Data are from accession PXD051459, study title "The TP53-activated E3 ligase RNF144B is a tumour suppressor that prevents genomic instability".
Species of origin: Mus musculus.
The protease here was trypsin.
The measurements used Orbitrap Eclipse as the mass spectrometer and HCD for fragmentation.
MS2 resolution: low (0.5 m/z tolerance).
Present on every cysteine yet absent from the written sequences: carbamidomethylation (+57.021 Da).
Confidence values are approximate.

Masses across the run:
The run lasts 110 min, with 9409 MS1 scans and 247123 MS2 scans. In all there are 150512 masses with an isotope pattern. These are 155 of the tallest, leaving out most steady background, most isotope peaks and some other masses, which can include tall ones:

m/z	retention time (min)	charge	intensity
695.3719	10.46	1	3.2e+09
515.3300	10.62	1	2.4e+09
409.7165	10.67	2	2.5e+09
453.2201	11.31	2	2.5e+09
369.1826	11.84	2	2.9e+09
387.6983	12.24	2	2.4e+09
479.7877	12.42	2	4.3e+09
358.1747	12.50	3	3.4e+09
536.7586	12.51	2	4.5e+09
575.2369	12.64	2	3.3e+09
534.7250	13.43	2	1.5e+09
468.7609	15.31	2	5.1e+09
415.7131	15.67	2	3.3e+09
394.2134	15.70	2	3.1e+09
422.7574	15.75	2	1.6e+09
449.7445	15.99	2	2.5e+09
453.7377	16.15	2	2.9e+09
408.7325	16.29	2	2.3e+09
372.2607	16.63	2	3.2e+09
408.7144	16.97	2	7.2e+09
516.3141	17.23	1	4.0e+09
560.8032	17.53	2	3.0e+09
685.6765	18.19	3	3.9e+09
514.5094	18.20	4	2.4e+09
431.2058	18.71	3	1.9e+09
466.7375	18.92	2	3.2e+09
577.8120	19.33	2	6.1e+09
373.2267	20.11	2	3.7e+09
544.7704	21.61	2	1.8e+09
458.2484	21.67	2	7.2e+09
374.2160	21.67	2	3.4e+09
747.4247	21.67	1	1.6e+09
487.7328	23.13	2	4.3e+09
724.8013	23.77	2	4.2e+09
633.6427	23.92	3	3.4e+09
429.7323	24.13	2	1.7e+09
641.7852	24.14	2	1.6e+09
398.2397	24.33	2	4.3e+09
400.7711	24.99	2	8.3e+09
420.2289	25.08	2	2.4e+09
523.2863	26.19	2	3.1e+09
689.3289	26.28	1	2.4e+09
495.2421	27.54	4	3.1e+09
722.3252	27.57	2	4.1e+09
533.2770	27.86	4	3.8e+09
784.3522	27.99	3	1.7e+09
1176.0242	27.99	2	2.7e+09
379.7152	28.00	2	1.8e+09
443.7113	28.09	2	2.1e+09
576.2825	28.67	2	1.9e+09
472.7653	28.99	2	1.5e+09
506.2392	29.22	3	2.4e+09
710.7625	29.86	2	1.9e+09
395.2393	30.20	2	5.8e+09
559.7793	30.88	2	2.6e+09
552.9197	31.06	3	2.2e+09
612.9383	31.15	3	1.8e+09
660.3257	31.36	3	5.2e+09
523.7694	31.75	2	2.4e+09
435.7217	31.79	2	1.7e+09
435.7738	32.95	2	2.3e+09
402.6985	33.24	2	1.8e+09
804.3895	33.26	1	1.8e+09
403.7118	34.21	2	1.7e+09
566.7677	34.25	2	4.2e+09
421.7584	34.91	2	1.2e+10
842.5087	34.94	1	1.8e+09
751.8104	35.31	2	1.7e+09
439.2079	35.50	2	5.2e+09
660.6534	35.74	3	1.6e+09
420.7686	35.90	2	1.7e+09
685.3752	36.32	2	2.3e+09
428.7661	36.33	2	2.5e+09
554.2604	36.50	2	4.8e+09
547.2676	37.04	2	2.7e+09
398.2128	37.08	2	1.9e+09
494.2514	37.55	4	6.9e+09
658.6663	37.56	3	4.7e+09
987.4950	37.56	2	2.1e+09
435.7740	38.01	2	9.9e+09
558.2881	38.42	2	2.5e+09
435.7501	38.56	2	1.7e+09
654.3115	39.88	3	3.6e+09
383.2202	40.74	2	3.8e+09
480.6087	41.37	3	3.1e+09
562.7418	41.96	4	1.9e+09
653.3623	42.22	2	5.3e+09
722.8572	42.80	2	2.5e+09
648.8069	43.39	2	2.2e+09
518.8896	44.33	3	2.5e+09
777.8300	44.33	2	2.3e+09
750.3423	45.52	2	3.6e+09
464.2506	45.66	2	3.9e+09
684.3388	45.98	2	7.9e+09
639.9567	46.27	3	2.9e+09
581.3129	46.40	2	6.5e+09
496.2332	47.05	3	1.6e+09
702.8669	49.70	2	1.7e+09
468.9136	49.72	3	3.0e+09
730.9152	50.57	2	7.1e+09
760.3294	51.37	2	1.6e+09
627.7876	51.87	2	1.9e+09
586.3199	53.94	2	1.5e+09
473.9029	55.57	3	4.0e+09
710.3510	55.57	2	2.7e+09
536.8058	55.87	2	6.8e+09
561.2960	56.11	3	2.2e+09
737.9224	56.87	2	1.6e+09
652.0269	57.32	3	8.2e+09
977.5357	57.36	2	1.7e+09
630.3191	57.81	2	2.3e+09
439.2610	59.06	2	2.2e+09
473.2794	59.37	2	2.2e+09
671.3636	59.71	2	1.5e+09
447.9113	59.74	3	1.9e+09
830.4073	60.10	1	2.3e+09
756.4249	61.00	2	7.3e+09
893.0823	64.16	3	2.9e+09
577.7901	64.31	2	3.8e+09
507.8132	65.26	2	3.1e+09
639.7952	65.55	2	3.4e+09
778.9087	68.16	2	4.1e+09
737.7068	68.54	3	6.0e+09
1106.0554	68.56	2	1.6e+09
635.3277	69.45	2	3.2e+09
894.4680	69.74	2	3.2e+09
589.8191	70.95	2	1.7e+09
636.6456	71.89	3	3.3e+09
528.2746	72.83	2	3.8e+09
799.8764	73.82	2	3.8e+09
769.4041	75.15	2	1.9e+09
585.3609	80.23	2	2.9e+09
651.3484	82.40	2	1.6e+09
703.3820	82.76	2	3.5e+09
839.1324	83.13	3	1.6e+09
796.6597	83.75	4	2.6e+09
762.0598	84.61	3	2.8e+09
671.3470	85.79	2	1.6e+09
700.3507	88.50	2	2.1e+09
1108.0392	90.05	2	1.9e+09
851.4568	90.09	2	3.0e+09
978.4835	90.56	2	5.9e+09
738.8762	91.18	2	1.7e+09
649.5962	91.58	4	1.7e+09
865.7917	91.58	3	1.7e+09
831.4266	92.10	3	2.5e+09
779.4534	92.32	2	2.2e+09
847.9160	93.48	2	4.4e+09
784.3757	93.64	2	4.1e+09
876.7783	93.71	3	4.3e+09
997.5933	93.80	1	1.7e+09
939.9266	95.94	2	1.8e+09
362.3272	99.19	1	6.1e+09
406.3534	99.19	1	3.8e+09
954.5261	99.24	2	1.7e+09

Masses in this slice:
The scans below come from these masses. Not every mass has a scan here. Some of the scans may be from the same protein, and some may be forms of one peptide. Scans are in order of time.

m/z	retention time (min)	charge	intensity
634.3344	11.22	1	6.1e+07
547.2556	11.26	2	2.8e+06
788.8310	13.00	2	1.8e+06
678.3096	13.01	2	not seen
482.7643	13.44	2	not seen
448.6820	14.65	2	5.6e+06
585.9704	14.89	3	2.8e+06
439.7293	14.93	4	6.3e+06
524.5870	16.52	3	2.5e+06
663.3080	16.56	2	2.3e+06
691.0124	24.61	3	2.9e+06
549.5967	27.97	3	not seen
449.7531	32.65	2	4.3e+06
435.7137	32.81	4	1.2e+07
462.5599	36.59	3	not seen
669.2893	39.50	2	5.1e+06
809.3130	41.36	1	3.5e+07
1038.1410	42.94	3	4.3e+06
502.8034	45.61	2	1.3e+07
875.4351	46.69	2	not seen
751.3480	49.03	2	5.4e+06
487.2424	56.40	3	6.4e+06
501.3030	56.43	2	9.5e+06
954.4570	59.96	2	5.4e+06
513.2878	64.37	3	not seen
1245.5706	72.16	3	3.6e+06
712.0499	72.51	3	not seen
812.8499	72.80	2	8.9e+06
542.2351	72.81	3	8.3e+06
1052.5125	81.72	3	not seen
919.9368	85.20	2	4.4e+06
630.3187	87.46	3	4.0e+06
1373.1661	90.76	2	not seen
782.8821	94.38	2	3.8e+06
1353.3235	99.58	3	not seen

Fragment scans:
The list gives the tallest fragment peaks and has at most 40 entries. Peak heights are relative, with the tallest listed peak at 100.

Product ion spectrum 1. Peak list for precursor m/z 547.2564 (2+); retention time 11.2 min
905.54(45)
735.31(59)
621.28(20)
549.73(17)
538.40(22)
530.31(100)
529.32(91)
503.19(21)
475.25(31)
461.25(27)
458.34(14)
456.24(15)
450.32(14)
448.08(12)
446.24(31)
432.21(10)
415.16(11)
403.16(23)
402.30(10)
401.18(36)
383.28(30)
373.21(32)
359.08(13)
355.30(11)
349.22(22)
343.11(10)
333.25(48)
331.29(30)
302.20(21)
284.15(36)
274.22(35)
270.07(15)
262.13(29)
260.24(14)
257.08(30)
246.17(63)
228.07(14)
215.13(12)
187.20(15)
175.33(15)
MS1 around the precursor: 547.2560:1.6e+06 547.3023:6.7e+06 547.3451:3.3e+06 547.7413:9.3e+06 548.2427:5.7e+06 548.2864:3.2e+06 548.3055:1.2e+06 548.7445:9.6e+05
Assignment: TSGLNCGTQR
Reliability: high, 99%
From: Transcriptional repressor NF-X1 (Nfx1, B1AY10)
What each peak is: y4 461.25; y5 621.28; y6 735.31; y8 905.54; b3 246.17; b3-H2O 228.07; b5-NH3 456.24; b4 or y6-H2O++ 359.08; p-H2O++ 538.40

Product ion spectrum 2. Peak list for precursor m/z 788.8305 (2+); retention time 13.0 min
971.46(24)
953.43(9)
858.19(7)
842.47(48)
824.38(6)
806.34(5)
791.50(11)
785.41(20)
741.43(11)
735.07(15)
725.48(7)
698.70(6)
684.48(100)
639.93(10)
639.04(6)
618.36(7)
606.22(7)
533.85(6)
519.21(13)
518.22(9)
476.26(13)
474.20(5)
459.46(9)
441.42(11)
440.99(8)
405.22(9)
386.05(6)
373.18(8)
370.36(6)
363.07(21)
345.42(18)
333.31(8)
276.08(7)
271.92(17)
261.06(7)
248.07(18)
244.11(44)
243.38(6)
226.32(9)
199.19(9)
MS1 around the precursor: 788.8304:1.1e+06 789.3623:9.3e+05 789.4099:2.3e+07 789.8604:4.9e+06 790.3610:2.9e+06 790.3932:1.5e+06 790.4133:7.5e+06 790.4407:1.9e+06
Assignment: SCDENEGTPQNTPK
Reliability: high, 99%
From: Transcription elongation factor A protein-like 8 (Tceal8, Q9CZY2)
What each peak is: y2 244.11; y6 684.48; y7 785.41; y8 842.47; y9 971.46; b2 248.07; b3 363.07; b5 606.22; y8-H2O 824.38; y9-H2O 953.43; b4-H2O 474.20

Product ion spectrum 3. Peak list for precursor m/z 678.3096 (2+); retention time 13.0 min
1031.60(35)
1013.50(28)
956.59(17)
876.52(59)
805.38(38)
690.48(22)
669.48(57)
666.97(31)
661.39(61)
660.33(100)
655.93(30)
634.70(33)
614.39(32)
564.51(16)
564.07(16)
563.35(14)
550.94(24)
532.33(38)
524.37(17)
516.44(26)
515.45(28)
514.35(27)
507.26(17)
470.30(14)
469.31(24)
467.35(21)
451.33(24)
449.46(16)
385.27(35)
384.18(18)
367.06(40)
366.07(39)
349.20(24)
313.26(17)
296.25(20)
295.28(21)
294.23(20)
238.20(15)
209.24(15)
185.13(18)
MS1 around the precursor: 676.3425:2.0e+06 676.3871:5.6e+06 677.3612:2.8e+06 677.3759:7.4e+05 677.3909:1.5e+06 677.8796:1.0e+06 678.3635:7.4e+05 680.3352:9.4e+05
Assignment: SPASHADGQSGWR
Reliability: high, 99%
From: Transcriptional repressor NF-X1 (Nfx1, B1AY10)
What each peak is: y6 690.48; y7 805.38; y8 876.52; y9 1013.50; y9++ 507.26; y10++ 550.94; y12++ 634.70; b2 185.13; b3-H2O 238.20; p-H2O++ 669.48

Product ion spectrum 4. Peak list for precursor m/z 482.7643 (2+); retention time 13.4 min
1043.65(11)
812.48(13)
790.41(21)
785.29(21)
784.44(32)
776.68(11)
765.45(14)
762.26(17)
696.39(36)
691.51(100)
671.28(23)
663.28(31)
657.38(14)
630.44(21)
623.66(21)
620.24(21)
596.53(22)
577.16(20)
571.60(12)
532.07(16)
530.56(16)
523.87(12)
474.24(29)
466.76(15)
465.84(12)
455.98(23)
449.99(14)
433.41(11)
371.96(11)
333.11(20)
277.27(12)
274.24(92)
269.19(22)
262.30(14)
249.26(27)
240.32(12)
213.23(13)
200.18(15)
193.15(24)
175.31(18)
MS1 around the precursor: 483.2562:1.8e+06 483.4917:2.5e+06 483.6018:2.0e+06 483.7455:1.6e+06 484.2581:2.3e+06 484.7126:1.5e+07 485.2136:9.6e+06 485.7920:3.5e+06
Assignment: YLREEVR
Reliability: very low, 35%
From: La-related protein 4B (Larp4b, Q6A0A2), if the peptide is right
What each peak is: y1 175.31; y2 274.24; y4 532.07; b2 277.27; b3 433.41; b5 691.51; b6 790.41; y6-NH3 784.44; a2 249.26; y6-NH3 M+1 785.29

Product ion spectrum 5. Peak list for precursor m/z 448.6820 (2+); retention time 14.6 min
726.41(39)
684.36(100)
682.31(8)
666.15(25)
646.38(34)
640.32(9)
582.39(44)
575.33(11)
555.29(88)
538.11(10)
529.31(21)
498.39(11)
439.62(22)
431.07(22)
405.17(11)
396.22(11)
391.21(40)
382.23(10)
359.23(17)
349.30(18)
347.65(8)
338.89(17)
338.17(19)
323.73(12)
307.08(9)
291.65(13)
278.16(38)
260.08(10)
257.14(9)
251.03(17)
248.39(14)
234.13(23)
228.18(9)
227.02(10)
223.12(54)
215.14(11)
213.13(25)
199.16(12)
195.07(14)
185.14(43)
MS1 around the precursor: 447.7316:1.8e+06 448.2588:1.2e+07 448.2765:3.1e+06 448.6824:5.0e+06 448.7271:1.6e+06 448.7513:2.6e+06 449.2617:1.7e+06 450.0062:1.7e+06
Assignment: DPEGCYR
Reliability: high, 99%
From: Cytochrome c oxidase assembly factor 7 (Coa7, Q921H9)
What each peak is: y2 338.17; y3 498.39; y4 555.29; y4++ 278.16; y5 684.36; y6++ 391.21; b2 213.13; b2-H2O 195.07; a2 185.14; p-H2O++ 439.62

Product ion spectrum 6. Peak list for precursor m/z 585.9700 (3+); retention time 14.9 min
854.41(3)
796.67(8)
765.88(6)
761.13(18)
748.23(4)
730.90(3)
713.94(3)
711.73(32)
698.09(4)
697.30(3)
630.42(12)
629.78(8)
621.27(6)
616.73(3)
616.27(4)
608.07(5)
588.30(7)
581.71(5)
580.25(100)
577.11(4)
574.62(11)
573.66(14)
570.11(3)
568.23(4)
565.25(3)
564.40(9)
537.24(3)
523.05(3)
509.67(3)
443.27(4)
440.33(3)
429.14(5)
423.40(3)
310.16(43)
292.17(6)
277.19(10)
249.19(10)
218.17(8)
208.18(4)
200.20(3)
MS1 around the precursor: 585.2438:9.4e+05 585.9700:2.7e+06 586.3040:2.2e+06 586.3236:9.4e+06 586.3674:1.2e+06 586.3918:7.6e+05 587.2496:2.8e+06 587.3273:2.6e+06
Assignment: QPAQRPSHCTIYVAK
Reliability: fairly high, 90%
From: Leucine--tRNA ligase, cytoplasmic (Lars1, Q8BMJ2)
What each peak is: y2 218.17; b5 581.71; b7 765.88; b10-H2O++ 573.66; b12-H2O++ 711.73; b13-H2O++ 761.13; b14-H2O++ 796.67; p-H2O+++ 580.25

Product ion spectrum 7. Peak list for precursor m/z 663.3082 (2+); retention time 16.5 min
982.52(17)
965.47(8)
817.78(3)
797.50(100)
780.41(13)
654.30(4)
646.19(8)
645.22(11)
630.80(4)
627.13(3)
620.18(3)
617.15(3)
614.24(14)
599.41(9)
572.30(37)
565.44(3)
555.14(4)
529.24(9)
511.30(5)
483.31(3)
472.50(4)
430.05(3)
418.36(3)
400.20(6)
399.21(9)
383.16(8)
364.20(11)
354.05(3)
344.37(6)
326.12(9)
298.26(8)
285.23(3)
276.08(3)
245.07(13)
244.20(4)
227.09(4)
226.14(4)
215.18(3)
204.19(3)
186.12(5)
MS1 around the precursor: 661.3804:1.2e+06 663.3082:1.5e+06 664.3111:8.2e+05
Assignment: EDVGQPQPGREN
Reliability: fairly high, 90%
From: Transgelin-2 (Tagln2, Q9WVA4)
What each peak is: y3 418.36; y5 572.30; y7 797.50; y7++ 399.21; y9 982.52; b2 245.07; b5 529.24; y2-H2O 244.20; y7-NH3 780.41; y9-NH3 965.47; b3-H2O 326.12; b4-H2O 383.16; b5-H2O 511.30; p-H2O++ 654.30

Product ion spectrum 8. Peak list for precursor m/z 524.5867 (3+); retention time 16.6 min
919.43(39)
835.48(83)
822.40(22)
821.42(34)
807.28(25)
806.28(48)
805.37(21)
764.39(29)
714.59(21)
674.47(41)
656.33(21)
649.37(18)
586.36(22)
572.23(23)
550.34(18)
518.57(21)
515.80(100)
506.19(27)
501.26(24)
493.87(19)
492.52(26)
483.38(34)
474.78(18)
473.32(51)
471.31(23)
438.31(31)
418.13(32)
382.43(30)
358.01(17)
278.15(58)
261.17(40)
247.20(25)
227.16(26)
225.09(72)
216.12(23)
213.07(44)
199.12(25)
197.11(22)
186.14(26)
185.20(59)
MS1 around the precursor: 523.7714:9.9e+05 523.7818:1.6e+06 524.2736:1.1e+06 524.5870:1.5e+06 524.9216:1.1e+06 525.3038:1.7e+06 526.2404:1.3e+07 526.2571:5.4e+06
Assignment: SHFEANN[+0.9840]GKLPDNK
Reliability: medium, 80%
Alternative assignments: SHFEAN[+0.9840]NGKLPDNK [very low, 20%]
From: Leucine--tRNA ligase, cytoplasmic (Lars1, Q8BMJ2)
What each peak is (top candidate): y2 261.17; y4 473.32; y5 586.36; y6 714.59; y12++ 674.47; b2 225.09; b4 501.26; b5 572.23; b9++ 493.87; b10++ 550.34; b12++ 656.33; b12+++ 438.31; a2 197.11; p-H2O+++ 518.57

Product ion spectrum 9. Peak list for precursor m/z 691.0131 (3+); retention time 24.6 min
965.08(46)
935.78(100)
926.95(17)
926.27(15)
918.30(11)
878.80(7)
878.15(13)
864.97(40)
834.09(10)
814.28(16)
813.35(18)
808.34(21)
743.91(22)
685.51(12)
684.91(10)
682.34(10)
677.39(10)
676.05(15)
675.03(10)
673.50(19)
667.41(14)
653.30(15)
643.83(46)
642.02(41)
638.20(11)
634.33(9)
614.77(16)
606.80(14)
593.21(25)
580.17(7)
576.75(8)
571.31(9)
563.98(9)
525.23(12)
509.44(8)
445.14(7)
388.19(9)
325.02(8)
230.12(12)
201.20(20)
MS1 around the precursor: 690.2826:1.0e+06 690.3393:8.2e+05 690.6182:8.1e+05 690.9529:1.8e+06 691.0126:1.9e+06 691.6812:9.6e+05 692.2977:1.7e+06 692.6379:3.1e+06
Assignment: AASLLEHHASQLCQHVNR
Reliability: high, 99%
From: Coiled-coil domain-containing protein 22 (Ccdc22, Q9JIG7)
What each peak is: y3 388.19; y4 525.23; y5 653.30; y6 813.35; y9++ 571.31; y10++ 606.80; y12++ 743.91; y13++ 808.34; y14++ 864.97; y15+++ 614.77; y16++ 965.08; y16+++ 643.83; b3 230.12; b10++ 509.44; b4-H2O 325.02

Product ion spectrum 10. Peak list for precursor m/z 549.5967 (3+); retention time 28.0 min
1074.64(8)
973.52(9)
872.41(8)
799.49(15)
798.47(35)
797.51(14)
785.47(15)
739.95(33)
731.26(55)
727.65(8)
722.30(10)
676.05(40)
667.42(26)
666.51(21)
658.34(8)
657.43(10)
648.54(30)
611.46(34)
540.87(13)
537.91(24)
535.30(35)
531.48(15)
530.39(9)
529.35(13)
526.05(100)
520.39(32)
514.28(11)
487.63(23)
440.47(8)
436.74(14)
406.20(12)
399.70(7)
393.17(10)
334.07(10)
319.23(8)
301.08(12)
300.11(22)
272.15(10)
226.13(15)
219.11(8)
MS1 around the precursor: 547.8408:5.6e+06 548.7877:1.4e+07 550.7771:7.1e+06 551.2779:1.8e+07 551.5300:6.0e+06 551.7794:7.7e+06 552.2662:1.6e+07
Assignment: APQEFTTSHLESGSR
Reliability: high, 99%
From: ADP-dependent glucokinase (Adpgk, Q8VDL4)
What each peak is: y3 319.23; y4 406.20; y5 535.30; y6 648.54; y7 785.47; y7++ 393.17; y8 872.41; y8++ 436.74; y9 973.52; y9++ 487.63; y10 1074.64; y10++ 537.91; y11++ 611.46; y12++ 676.05; y13++ 739.95; y14+++ 526.05; b6-NH3 657.43

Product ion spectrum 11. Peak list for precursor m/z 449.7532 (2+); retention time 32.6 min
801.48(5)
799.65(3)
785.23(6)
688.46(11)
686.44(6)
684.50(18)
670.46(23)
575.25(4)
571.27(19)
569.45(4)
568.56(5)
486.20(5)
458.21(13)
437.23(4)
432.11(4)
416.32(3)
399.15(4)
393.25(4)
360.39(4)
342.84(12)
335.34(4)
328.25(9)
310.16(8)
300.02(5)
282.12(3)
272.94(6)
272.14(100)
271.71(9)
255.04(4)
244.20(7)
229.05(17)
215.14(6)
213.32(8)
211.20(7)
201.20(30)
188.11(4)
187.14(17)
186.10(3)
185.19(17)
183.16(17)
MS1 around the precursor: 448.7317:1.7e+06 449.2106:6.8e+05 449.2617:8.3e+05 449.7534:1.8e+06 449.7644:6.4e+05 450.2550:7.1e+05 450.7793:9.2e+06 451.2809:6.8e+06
Assignment: EVVIADPR
Reliability: high, 98%
From: Transcriptional repressor NF-X1 (Nfx1, B1AY10)
What each peak is: y2 272.14; y4 458.21; y5 571.27; y6 670.46; b2 229.05; b3 328.25; y2-NH3 255.04; b2-H2O 211.20; b3-H2O 310.16; a2 201.20

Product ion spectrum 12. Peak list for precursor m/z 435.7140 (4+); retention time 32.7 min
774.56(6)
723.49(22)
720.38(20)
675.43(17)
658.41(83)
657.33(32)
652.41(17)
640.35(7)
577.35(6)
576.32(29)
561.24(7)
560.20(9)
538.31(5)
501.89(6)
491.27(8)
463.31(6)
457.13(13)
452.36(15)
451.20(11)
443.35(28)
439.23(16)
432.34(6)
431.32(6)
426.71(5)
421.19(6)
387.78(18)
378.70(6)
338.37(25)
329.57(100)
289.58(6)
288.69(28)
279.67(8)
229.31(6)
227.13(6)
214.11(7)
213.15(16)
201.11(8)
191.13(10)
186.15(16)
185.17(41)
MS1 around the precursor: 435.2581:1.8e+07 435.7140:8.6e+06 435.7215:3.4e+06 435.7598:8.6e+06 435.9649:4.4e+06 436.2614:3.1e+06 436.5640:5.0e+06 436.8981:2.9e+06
Assignment: EEIHNN[+0.9840]VEVVHTYR
Reliability: low, 50%
Alternative assignments: EEIHN[+0.9840]NVEVVHTYR [low, 45%]
From: Protein NDRG1 (Ndrg1, Q62433)
What each peak is (top candidate): y3 439.23; y4 576.32; y4++ 288.69; y5 675.43; y6++ 387.78; y7++ 452.36; y8++ 501.89; y11+++ 457.13; y3-H2O 421.19; y5-H2O 657.33; y5-NH3 658.41; y7-H2O++ 443.35; b4-H2O 491.27; b6-H2O 720.38; y2 or y5++ 338.37; p-H2O++++ 431.32; y4 M+1 577.35

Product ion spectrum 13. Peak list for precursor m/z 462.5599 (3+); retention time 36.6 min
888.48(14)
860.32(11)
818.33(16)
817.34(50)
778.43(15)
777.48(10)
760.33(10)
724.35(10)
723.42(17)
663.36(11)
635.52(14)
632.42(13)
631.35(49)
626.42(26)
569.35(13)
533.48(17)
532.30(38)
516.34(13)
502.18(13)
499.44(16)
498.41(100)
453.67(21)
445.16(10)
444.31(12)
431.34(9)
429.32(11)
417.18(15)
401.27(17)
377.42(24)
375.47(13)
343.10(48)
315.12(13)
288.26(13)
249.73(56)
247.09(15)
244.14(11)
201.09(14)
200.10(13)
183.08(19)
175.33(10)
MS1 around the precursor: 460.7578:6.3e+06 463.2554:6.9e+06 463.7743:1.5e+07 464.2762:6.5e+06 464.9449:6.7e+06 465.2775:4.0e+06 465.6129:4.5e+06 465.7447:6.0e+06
Assignment: DRDDEEGAPLLR
Reliability: high, 99%
From: H(+)/Cl(-) exchange transporter 7 (Clcn7, O70496)
What each peak is: y2 288.26; y3 401.27; y4 498.41; y4++ 249.73; y5 569.35; y6 626.42; b4 502.18; b5 631.35; b6 760.33; b7 817.34; b8 888.48; a2 244.14; y4 M+1 499.44; b5 M+1 632.42; b7 M+1 818.33

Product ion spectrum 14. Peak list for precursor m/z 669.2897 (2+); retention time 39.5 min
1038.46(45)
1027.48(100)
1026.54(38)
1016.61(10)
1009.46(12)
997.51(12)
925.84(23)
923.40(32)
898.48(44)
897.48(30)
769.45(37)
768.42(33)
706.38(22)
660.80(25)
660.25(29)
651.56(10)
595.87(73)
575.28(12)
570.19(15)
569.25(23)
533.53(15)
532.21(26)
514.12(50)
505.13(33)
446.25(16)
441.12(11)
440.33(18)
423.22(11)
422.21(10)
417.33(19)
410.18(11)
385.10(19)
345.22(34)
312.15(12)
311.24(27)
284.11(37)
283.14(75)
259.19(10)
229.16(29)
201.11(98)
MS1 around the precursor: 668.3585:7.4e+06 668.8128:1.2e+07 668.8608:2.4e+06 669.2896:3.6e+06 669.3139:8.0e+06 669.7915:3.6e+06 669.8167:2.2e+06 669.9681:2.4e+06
Assignment: DIADGCMETPTK
Reliability: high, 99%
From: AHNAK nucleoprotein 2 (Ahnak2, A0A7N9VR94)
What each peak is: y3 345.22; y4 446.25; y5 575.28; y6 706.38; y8 923.40; y9 1038.46; b2 229.16; a2 201.11; p-H2O++ 660.25

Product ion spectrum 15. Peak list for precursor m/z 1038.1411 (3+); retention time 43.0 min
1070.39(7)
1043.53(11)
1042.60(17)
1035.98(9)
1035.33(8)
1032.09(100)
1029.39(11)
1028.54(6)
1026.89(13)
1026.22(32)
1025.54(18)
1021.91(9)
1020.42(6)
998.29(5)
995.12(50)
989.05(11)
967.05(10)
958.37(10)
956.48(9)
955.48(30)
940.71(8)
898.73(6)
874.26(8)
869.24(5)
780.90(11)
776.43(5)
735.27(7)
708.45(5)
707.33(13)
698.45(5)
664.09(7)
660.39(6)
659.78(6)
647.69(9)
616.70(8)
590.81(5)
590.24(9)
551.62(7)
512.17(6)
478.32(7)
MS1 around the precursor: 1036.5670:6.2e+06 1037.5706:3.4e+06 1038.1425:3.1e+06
Assignment: EPERPVQHEESIEGEADHSGYAGEVGFR isolated at M+1
Reliability: high, 99%
From: Ubiquitin recognition factor in ER-associated degradation protein 1 (Ufd1, P70362)
What each peak is: y7 735.27; y9 955.48; y10 1042.60; y15++ 776.43; y27+++ 995.12; b4 512.17; b11++ 659.78; b13++ 780.90; b17++ 967.05; y10-NH3 1025.54; y5-NH3 or y11++ 590.24; p-H2O+++ 1032.09; y9 M+1 956.48; y10 M+1 1043.53

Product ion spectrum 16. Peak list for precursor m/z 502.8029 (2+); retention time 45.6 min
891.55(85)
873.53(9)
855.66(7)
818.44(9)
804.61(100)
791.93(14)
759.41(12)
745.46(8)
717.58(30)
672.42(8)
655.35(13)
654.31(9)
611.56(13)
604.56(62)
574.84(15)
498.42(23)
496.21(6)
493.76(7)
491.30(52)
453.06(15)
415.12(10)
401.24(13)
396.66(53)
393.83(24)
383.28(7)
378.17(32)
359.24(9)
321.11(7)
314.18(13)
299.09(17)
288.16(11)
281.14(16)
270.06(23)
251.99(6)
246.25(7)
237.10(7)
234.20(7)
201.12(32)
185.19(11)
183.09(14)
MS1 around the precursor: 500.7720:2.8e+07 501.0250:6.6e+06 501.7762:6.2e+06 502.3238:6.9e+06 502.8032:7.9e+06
Assignment: LSSLIIGSSK
Reliability: high, 99%
From: La-related protein 4B (Larp4b, Q6A0A2)
What each peak is: y2 234.20; y3 321.11; y4 378.17; y5 491.30; y5++ 246.25; y6 604.56; y7 717.58; y7++ 359.24; y8 804.61; y9 891.55; b2 201.12; b3 288.16; b4 401.24; y5-H2O++ 237.10; y8-H2O++ 393.83; y9-H2O 873.53; b2-H2O 183.09; b4-H2O 383.28; b5-H2O 496.21; p-H2O++ 493.76

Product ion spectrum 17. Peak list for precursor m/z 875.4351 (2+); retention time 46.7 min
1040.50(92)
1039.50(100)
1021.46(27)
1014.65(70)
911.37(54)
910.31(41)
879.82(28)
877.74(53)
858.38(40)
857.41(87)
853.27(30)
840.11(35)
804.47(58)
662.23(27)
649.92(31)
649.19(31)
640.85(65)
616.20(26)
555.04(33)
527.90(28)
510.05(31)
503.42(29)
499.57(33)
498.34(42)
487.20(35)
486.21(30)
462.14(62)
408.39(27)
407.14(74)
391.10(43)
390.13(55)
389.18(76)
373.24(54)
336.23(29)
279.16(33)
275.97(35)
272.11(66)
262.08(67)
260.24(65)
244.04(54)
Assignment: no reliable match

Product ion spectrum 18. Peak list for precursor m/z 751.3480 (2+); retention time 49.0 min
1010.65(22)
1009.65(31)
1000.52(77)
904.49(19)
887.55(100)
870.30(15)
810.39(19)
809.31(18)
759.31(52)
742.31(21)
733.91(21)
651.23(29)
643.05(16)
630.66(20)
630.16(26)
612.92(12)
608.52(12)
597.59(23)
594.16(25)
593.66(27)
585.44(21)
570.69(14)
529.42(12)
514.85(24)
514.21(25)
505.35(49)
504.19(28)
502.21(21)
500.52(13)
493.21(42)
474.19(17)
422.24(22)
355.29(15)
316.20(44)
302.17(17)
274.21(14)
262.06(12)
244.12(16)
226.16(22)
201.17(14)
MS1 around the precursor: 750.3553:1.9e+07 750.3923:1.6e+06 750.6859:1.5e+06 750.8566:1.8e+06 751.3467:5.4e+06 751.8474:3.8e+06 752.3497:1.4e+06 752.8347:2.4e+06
Assignment: SLDWLQEHACSR
Reliability: high, 99%
From: Leucine--tRNA ligase, cytoplasmic (Lars1, Q8BMJ2)
What each peak is: y2 262.06; y3 422.24; y4 493.21; y5 630.16; y6 759.31; y7 887.55; y8 1000.52; y9++ 594.16; b2 201.17; b3 316.20; b4 502.21; b8 1009.65; b8++ 505.35; y2-H2O 244.12; y7-NH3 870.30; a4 474.19; b8 M+1 1010.65

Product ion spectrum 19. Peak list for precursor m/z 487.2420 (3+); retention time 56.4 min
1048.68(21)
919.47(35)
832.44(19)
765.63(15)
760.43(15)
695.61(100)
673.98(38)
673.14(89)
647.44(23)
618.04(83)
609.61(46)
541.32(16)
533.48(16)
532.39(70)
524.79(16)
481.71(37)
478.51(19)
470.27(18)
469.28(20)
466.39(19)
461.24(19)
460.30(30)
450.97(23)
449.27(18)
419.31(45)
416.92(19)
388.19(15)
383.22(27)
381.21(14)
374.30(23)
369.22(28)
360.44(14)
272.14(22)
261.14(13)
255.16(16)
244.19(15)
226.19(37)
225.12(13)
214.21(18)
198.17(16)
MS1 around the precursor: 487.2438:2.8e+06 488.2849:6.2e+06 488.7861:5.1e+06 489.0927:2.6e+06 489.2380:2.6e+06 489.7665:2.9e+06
Assignment: PQWESHYLFPR
Reliability: high, 99%
From: Nucleolar complex protein 4 homolog (Noc4l, Q8BHY2)
What each peak is: y2 272.14; y3 419.31; y4 532.39; y5 695.61; y6 832.44; y6++ 416.92; y7 919.47; y7++ 460.30; y8 1048.68; y8++ 524.79; y9++ 618.04; b2 226.19; b4 541.32; b6++ 383.22; y2-NH3 255.16; b6-H2O++ 374.30; a2 198.17; p-H2O+++ 481.71; y4 M+1 533.48

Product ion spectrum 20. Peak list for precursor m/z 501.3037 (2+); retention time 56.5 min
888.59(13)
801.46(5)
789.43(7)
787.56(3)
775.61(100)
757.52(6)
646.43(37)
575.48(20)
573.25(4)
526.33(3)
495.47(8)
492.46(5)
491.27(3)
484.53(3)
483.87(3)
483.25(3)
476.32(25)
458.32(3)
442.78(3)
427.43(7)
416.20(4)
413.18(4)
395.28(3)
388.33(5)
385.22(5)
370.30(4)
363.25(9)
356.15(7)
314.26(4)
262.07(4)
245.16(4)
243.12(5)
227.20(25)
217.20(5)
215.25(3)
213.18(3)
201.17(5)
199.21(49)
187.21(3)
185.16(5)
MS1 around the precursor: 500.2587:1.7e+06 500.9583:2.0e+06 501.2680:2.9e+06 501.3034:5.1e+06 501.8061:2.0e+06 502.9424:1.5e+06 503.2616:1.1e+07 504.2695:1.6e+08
Assignment: LLEAVLTSR
Reliability: high, 99%
From: Nucleolar complex protein 4 homolog (Noc4l, Q8BHY2)
What each peak is: y2 262.07; y3 363.25; y4 476.32; y5 575.48; y6 646.43; y7 775.61; y7++ 388.33; y8 888.59; b2 227.20; b3 356.15; b4 427.43; b5 526.33; y2-NH3 245.16; y4-H2O 458.32; y7-H2O 757.52; a2 199.21; p-H2O++ 492.46

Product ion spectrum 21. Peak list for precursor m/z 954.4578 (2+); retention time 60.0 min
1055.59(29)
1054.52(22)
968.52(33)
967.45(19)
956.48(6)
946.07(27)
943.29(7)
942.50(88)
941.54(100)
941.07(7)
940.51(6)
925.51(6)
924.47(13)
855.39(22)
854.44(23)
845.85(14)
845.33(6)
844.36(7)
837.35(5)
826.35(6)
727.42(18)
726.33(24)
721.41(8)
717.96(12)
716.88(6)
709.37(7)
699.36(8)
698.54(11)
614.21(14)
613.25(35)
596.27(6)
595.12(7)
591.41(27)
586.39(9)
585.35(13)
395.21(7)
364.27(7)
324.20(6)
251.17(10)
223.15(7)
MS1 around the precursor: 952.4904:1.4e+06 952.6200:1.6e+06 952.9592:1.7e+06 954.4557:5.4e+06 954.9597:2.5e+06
Assignment: SMAGEHIQLPGGSFGYTR
Reliability: fairly high, 90%
From: 4-trimethylaminobutyraldehyde dehydrogenase (Aldh9a1, Q9JLJ2)
What each peak is: y8 844.36; y9 941.54; y10 1054.52; y13++ 716.88; b6 613.25; b7 726.33; b8 854.44; b9 967.45; y9-NH3 924.47; b6-H2O 595.12; b8-NH3 837.35; a6 585.35; b6 M+1 614.21; y9-NH3 M+1 925.51

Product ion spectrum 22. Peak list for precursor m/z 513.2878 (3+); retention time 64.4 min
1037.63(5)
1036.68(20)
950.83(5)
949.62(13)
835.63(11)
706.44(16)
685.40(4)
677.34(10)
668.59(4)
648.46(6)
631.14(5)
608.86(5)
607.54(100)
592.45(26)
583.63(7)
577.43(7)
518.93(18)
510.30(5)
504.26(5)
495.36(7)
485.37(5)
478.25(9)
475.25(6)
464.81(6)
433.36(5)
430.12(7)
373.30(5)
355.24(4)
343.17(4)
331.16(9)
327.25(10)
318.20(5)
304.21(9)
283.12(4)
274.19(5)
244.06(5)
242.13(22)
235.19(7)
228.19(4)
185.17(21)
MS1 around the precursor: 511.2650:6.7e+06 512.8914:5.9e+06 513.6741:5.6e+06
Assignment: ALGLFSNEVPHVVR
Reliability: high, 99%
From: WD repeat domain 36 (Wdr36, Q3TAQ9)
What each peak is: y2 274.19; y3 373.30; y5 607.54; y5++ 304.21; y6 706.44; y7 835.63; y8 949.62; y8++ 475.25; y9 1036.68; y9++ 518.93; y10++ 592.45; y12++ 677.34; b2 185.17; b3 242.13; y12-H2O++ 668.59; b7-H2O 685.40; a4 327.25; y9 M+1 1037.63

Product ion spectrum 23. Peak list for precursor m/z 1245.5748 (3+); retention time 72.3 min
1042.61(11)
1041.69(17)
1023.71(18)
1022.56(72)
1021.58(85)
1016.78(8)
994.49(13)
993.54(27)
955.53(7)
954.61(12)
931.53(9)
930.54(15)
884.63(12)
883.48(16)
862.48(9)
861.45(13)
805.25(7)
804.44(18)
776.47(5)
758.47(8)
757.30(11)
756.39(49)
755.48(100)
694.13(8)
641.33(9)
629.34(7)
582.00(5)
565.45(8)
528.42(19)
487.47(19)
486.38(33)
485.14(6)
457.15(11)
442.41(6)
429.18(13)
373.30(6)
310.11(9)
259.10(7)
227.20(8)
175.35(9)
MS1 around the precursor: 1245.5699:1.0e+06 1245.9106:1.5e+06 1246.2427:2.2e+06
Assignment: REIELYGCPPDFPEEEEEEEESSAKPGDIVVR
Reliability: high, 99%
From: Leucine--tRNA ligase, cytoplasmic (Lars1, Q8BMJ2)
What each peak is: y1 175.35; y3 373.30; y4 486.38; y7 755.48; y8 883.48; y8++ 442.41; y9 954.61; y10 1041.69; y13++ 694.13; y18++ 1016.78; b4 528.42; b5 641.33; b6 804.44; b7 861.45; b8 1021.58; a6 776.47; a8 993.54; y7 M+1 756.39; b6 M+1 805.25; b7 M+1 862.48; y9 M+1 955.53; y10 M+1 1042.61

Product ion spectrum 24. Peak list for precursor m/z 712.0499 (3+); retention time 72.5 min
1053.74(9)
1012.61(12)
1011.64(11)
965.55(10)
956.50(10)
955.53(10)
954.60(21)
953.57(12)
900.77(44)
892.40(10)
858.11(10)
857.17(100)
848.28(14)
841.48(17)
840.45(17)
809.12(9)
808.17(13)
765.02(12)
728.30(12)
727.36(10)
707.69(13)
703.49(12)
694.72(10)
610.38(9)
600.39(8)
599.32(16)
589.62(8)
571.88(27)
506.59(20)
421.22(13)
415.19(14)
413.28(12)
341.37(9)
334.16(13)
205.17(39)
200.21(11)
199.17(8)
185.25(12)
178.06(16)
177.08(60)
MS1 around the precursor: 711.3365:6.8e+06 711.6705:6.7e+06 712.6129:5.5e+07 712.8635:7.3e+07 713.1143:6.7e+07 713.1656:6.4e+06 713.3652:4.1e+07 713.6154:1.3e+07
Assignment: no confident match

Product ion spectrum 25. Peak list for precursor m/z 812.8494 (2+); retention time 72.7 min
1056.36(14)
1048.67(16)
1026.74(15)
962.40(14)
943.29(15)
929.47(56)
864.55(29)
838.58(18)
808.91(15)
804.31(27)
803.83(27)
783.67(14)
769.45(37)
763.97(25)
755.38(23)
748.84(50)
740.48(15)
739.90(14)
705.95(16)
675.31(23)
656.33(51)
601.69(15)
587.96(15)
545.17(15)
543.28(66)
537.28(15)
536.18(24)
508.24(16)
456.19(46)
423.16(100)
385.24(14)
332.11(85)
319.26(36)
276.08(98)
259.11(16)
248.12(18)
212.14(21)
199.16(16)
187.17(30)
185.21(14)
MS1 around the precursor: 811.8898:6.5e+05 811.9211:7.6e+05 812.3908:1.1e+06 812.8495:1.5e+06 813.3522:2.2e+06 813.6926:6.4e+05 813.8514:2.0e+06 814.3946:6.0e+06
Assignment: DCFICCILSHGDK
Reliability: high, 99%
From: Caspase-8 (Casp8, O89110)
What each peak is: y3 319.26; y4 456.19; y5 543.28; y6 656.33; y7 769.45; y7++ 385.24; y8 929.47; y9++ 545.17; y11++ 675.31; y12++ 755.38; b2 276.08; b3 423.16; b4 536.18; b12++ 739.90; a2 248.12; a4 508.24; p-H2O++ 803.83

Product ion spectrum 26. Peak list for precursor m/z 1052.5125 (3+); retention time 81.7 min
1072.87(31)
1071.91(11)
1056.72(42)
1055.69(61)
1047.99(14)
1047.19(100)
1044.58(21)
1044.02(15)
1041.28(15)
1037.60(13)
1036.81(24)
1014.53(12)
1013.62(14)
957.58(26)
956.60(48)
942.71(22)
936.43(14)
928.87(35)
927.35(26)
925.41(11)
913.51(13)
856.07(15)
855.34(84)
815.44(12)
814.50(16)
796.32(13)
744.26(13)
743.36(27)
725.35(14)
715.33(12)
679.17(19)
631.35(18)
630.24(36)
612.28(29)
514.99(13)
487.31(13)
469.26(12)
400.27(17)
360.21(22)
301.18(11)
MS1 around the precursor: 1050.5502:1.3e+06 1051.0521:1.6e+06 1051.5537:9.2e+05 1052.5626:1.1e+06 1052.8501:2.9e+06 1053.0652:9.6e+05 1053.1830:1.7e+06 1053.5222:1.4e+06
Assignment: ETFHDIAQAASEFPGAQHYVGGNAALIGQR
Reliability: fairly high, 90%
From: ADP-dependent glucokinase (Adpgk, Q8VDL4)
What each peak is: y3 360.21; y10 956.60; y11 1055.69; y17++ 855.34; y18++ 928.87; y20++ 1036.81; b5 630.24; b6 743.36; b7 814.50; b9 1013.62; b5-H2O 612.28; b6-H2O 725.35; b8-NH3 925.41; a4 487.31; b5 M+1 631.35; b6 M+1 744.26; y10 M+1 957.58; y11 M+1 1056.72

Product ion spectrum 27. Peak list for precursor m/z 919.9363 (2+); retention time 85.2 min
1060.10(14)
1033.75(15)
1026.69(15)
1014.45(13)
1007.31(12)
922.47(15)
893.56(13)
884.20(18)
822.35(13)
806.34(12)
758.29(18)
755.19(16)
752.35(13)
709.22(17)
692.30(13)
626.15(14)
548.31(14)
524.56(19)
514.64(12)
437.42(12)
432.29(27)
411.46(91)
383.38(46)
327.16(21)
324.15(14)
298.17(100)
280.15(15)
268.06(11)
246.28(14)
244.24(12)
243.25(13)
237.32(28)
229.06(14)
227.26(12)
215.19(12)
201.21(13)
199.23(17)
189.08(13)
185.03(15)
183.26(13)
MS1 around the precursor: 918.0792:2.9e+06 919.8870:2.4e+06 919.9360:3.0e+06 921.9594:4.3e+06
Assignment: SPLIIFSDCNMEN[+0.9840]AVK
Reliability: fairly high, 85%
From: 4-trimethylaminobutyraldehyde dehydrogenase (Aldh9a1, Q9JLJ2)
What each peak is: y2 246.28; y4 432.29; y6 692.30; y7 806.34; b2 185.03; b3 298.17; b4 411.46; b5 524.56; b7 758.29; b9 1033.75; b3-H2O 280.15; a4 383.38

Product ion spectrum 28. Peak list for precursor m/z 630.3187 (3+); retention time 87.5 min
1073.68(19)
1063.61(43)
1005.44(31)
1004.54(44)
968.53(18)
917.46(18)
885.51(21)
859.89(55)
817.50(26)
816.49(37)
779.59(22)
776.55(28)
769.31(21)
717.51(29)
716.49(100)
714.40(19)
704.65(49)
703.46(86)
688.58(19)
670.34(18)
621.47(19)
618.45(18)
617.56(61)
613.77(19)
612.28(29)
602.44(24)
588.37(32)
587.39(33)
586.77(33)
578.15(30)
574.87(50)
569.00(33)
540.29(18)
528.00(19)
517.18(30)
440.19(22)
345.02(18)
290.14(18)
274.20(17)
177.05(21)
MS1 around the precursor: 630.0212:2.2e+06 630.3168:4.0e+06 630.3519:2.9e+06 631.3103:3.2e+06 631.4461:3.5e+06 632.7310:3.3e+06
Assignment: WSADPLAPGAFCTQIVR
Reliability: fairly high, 90%
From: AHNAK nucleoprotein 2 (Ahnak2, A0A7N9VR94)
What each peak is: y6 776.55; y10++ 574.87; b3 345.02; b6 670.34; y2 or b2 274.20

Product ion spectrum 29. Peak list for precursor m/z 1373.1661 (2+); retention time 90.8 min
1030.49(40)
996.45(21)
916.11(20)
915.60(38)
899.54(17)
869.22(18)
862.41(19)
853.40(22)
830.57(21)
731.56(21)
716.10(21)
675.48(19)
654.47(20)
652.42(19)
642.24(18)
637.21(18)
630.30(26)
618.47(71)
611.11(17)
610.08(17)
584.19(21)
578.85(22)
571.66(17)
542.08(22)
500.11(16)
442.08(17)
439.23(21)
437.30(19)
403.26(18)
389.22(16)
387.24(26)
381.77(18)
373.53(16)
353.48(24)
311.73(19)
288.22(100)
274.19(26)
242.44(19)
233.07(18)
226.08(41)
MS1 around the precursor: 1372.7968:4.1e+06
Assignment: LQMEAGLCEEQLNQADALLQSDIR
Reliability: fairly high, 90%
From: Plectin (Plec, Q9QXS1)
What each peak is: y2 288.22; y3 403.26; y5 618.47; y6 731.56; y8 915.60; y9 1030.49; b6 630.30

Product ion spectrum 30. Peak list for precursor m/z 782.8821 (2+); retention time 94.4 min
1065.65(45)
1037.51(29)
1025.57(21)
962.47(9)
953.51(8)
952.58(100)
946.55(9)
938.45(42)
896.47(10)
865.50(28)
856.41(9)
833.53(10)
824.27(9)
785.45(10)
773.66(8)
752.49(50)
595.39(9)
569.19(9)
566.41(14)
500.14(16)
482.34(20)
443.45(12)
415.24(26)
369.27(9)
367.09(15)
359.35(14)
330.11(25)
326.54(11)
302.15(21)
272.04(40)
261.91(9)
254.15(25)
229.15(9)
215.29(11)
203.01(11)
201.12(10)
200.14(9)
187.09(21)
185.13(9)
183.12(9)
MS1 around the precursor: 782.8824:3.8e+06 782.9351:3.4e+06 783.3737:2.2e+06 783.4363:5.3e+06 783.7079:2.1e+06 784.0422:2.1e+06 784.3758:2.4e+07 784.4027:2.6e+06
Assignment: WDLLVNFLDCNR
Reliability: fairly high, 90%
From: Caspase-8 (Casp8, O89110)
What each peak is: y6 824.27; y7 938.45; y8 1037.51; b2 302.15; b3 415.24

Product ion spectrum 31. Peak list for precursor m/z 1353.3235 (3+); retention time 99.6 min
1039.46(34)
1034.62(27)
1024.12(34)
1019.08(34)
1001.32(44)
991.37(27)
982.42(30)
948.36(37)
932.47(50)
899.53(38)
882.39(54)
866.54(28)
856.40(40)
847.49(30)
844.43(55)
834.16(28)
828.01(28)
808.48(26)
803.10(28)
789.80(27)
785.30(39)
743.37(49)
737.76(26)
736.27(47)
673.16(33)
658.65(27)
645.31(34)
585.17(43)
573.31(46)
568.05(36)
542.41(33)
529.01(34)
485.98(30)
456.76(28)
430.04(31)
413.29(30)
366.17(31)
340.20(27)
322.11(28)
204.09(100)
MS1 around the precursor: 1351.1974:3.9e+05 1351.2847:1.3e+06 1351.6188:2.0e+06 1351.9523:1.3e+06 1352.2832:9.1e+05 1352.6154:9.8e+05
Assignment: unknown

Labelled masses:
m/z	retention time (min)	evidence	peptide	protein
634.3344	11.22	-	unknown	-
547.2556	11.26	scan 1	TSGLNCGTQR	Nfx1
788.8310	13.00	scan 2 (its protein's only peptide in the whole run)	SCDENEGTPQNTPK	Tceal8 (rests on one peptide)
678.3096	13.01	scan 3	SPASHADGQSGWR	Nfx1
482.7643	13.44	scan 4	YLREEVR (only a guess)	Larp4b, if the peptide is right
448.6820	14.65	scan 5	DPEGCYR	Coa7
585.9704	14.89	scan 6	QPAQRPSHCTIYVAK	Lars1
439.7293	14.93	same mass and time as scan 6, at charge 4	QPAQRPSHCTIYVAK	Lars1
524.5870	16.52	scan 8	SHFEANN[+0.9840]GKLPDNK (site uncertain)	Lars1
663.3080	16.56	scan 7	EDVGQPQPGREN	Tagln2
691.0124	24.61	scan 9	AASLLEHHASQLCQHVNR	Ccdc22
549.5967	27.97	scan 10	APQEFTTSHLESGSR	Adpgk
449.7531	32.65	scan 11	EVVIADPR	Nfx1
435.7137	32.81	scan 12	EEIHNN[+0.9840]VEVVHTYR (site uncertain)	Ndrg1
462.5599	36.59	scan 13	DRDDEEGAPLLR	Clcn7
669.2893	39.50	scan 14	DIADGCMETPTK	Ahnak2
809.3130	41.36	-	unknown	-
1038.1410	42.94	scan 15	EPERPVQHEESIEGEADHSGYAGEVGFR isolated at M+1	Ufd1
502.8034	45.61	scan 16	LSSLIIGSSK	Larp4b
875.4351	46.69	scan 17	unknown	-
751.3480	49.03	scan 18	SLDWLQEHACSR	Lars1
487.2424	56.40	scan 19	PQWESHYLFPR	Noc4l
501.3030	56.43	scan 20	LLEAVLTSR	Noc4l
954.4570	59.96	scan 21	SMAGEHIQLPGGSFGYTR	Aldh9a1
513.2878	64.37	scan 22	ALGLFSNEVPHVVR	Wdr36
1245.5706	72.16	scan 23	REIELYGCPPDFPEEEEEEEESSAKPGDIVVR	Lars1
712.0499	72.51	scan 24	unknown	-
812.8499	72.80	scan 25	DCFICCILSHGDK	Casp8
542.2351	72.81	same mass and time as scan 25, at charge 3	DCFICCILSHGDK	Casp8
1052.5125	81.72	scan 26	ETFHDIAQAASEFPGAQHYVGGNAALIGQR	Adpgk
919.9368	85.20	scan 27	SPLIIFSDCNMEN[+0.9840]AVK	Aldh9a1
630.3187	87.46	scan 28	WSADPLAPGAFCTQIVR	Ahnak2
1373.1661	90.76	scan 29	LQMEAGLCEEQLNQADALLQSDIR	Plec
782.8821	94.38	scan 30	WDLLVNFLDCNR	Casp8
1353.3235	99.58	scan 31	unknown	-

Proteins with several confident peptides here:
- Scans 1, 3 and 11: 3 peptides of Transcriptional repressor NF-X1 (Nfx1, B1AY10). These scans cover residues 27-36, 154-161 and 386-398 of its 1114 residues.
- Scans 6, 8, 18 and 23: 4 peptides of Leucine--tRNA ligase, cytoplasmic (Lars1, Q8BMJ2). These scans cover residues 108-139, 566-577, 930-944 and 959-972 of its 1178 residues.
- Scans 10 and 26: 2 peptides of ADP-dependent glucokinase (Adpgk, Q8VDL4). These scans cover residues 137-166 and 429-443 of its 496 residues.
- Scans 14 and 28: 2 peptides of AHNAK nucleoprotein 2 (Ahnak2, A0A7N9VR94). These scans cover residues 213-224 and 3214-3230 of its 3501 residues.
- Scans 19 and 20: 2 peptides of Nucleolar complex protein 4 homolog (Noc4l, Q8BHY2). These scans cover residues 17-25 and 137-147 of its 516 residues.
- Scans 21 and 27: 2 peptides of 4-trimethylaminobutyraldehyde dehydrogenase (Aldh9a1, Q9JLJ2). These scans cover residues 126-143 and 259-274 of its 494 residues.
- Scans 25 and 30: 2 peptides of Caspase-8 (Casp8, O89110). These scans cover residues 72-83 and 310-322 of its 480 residues.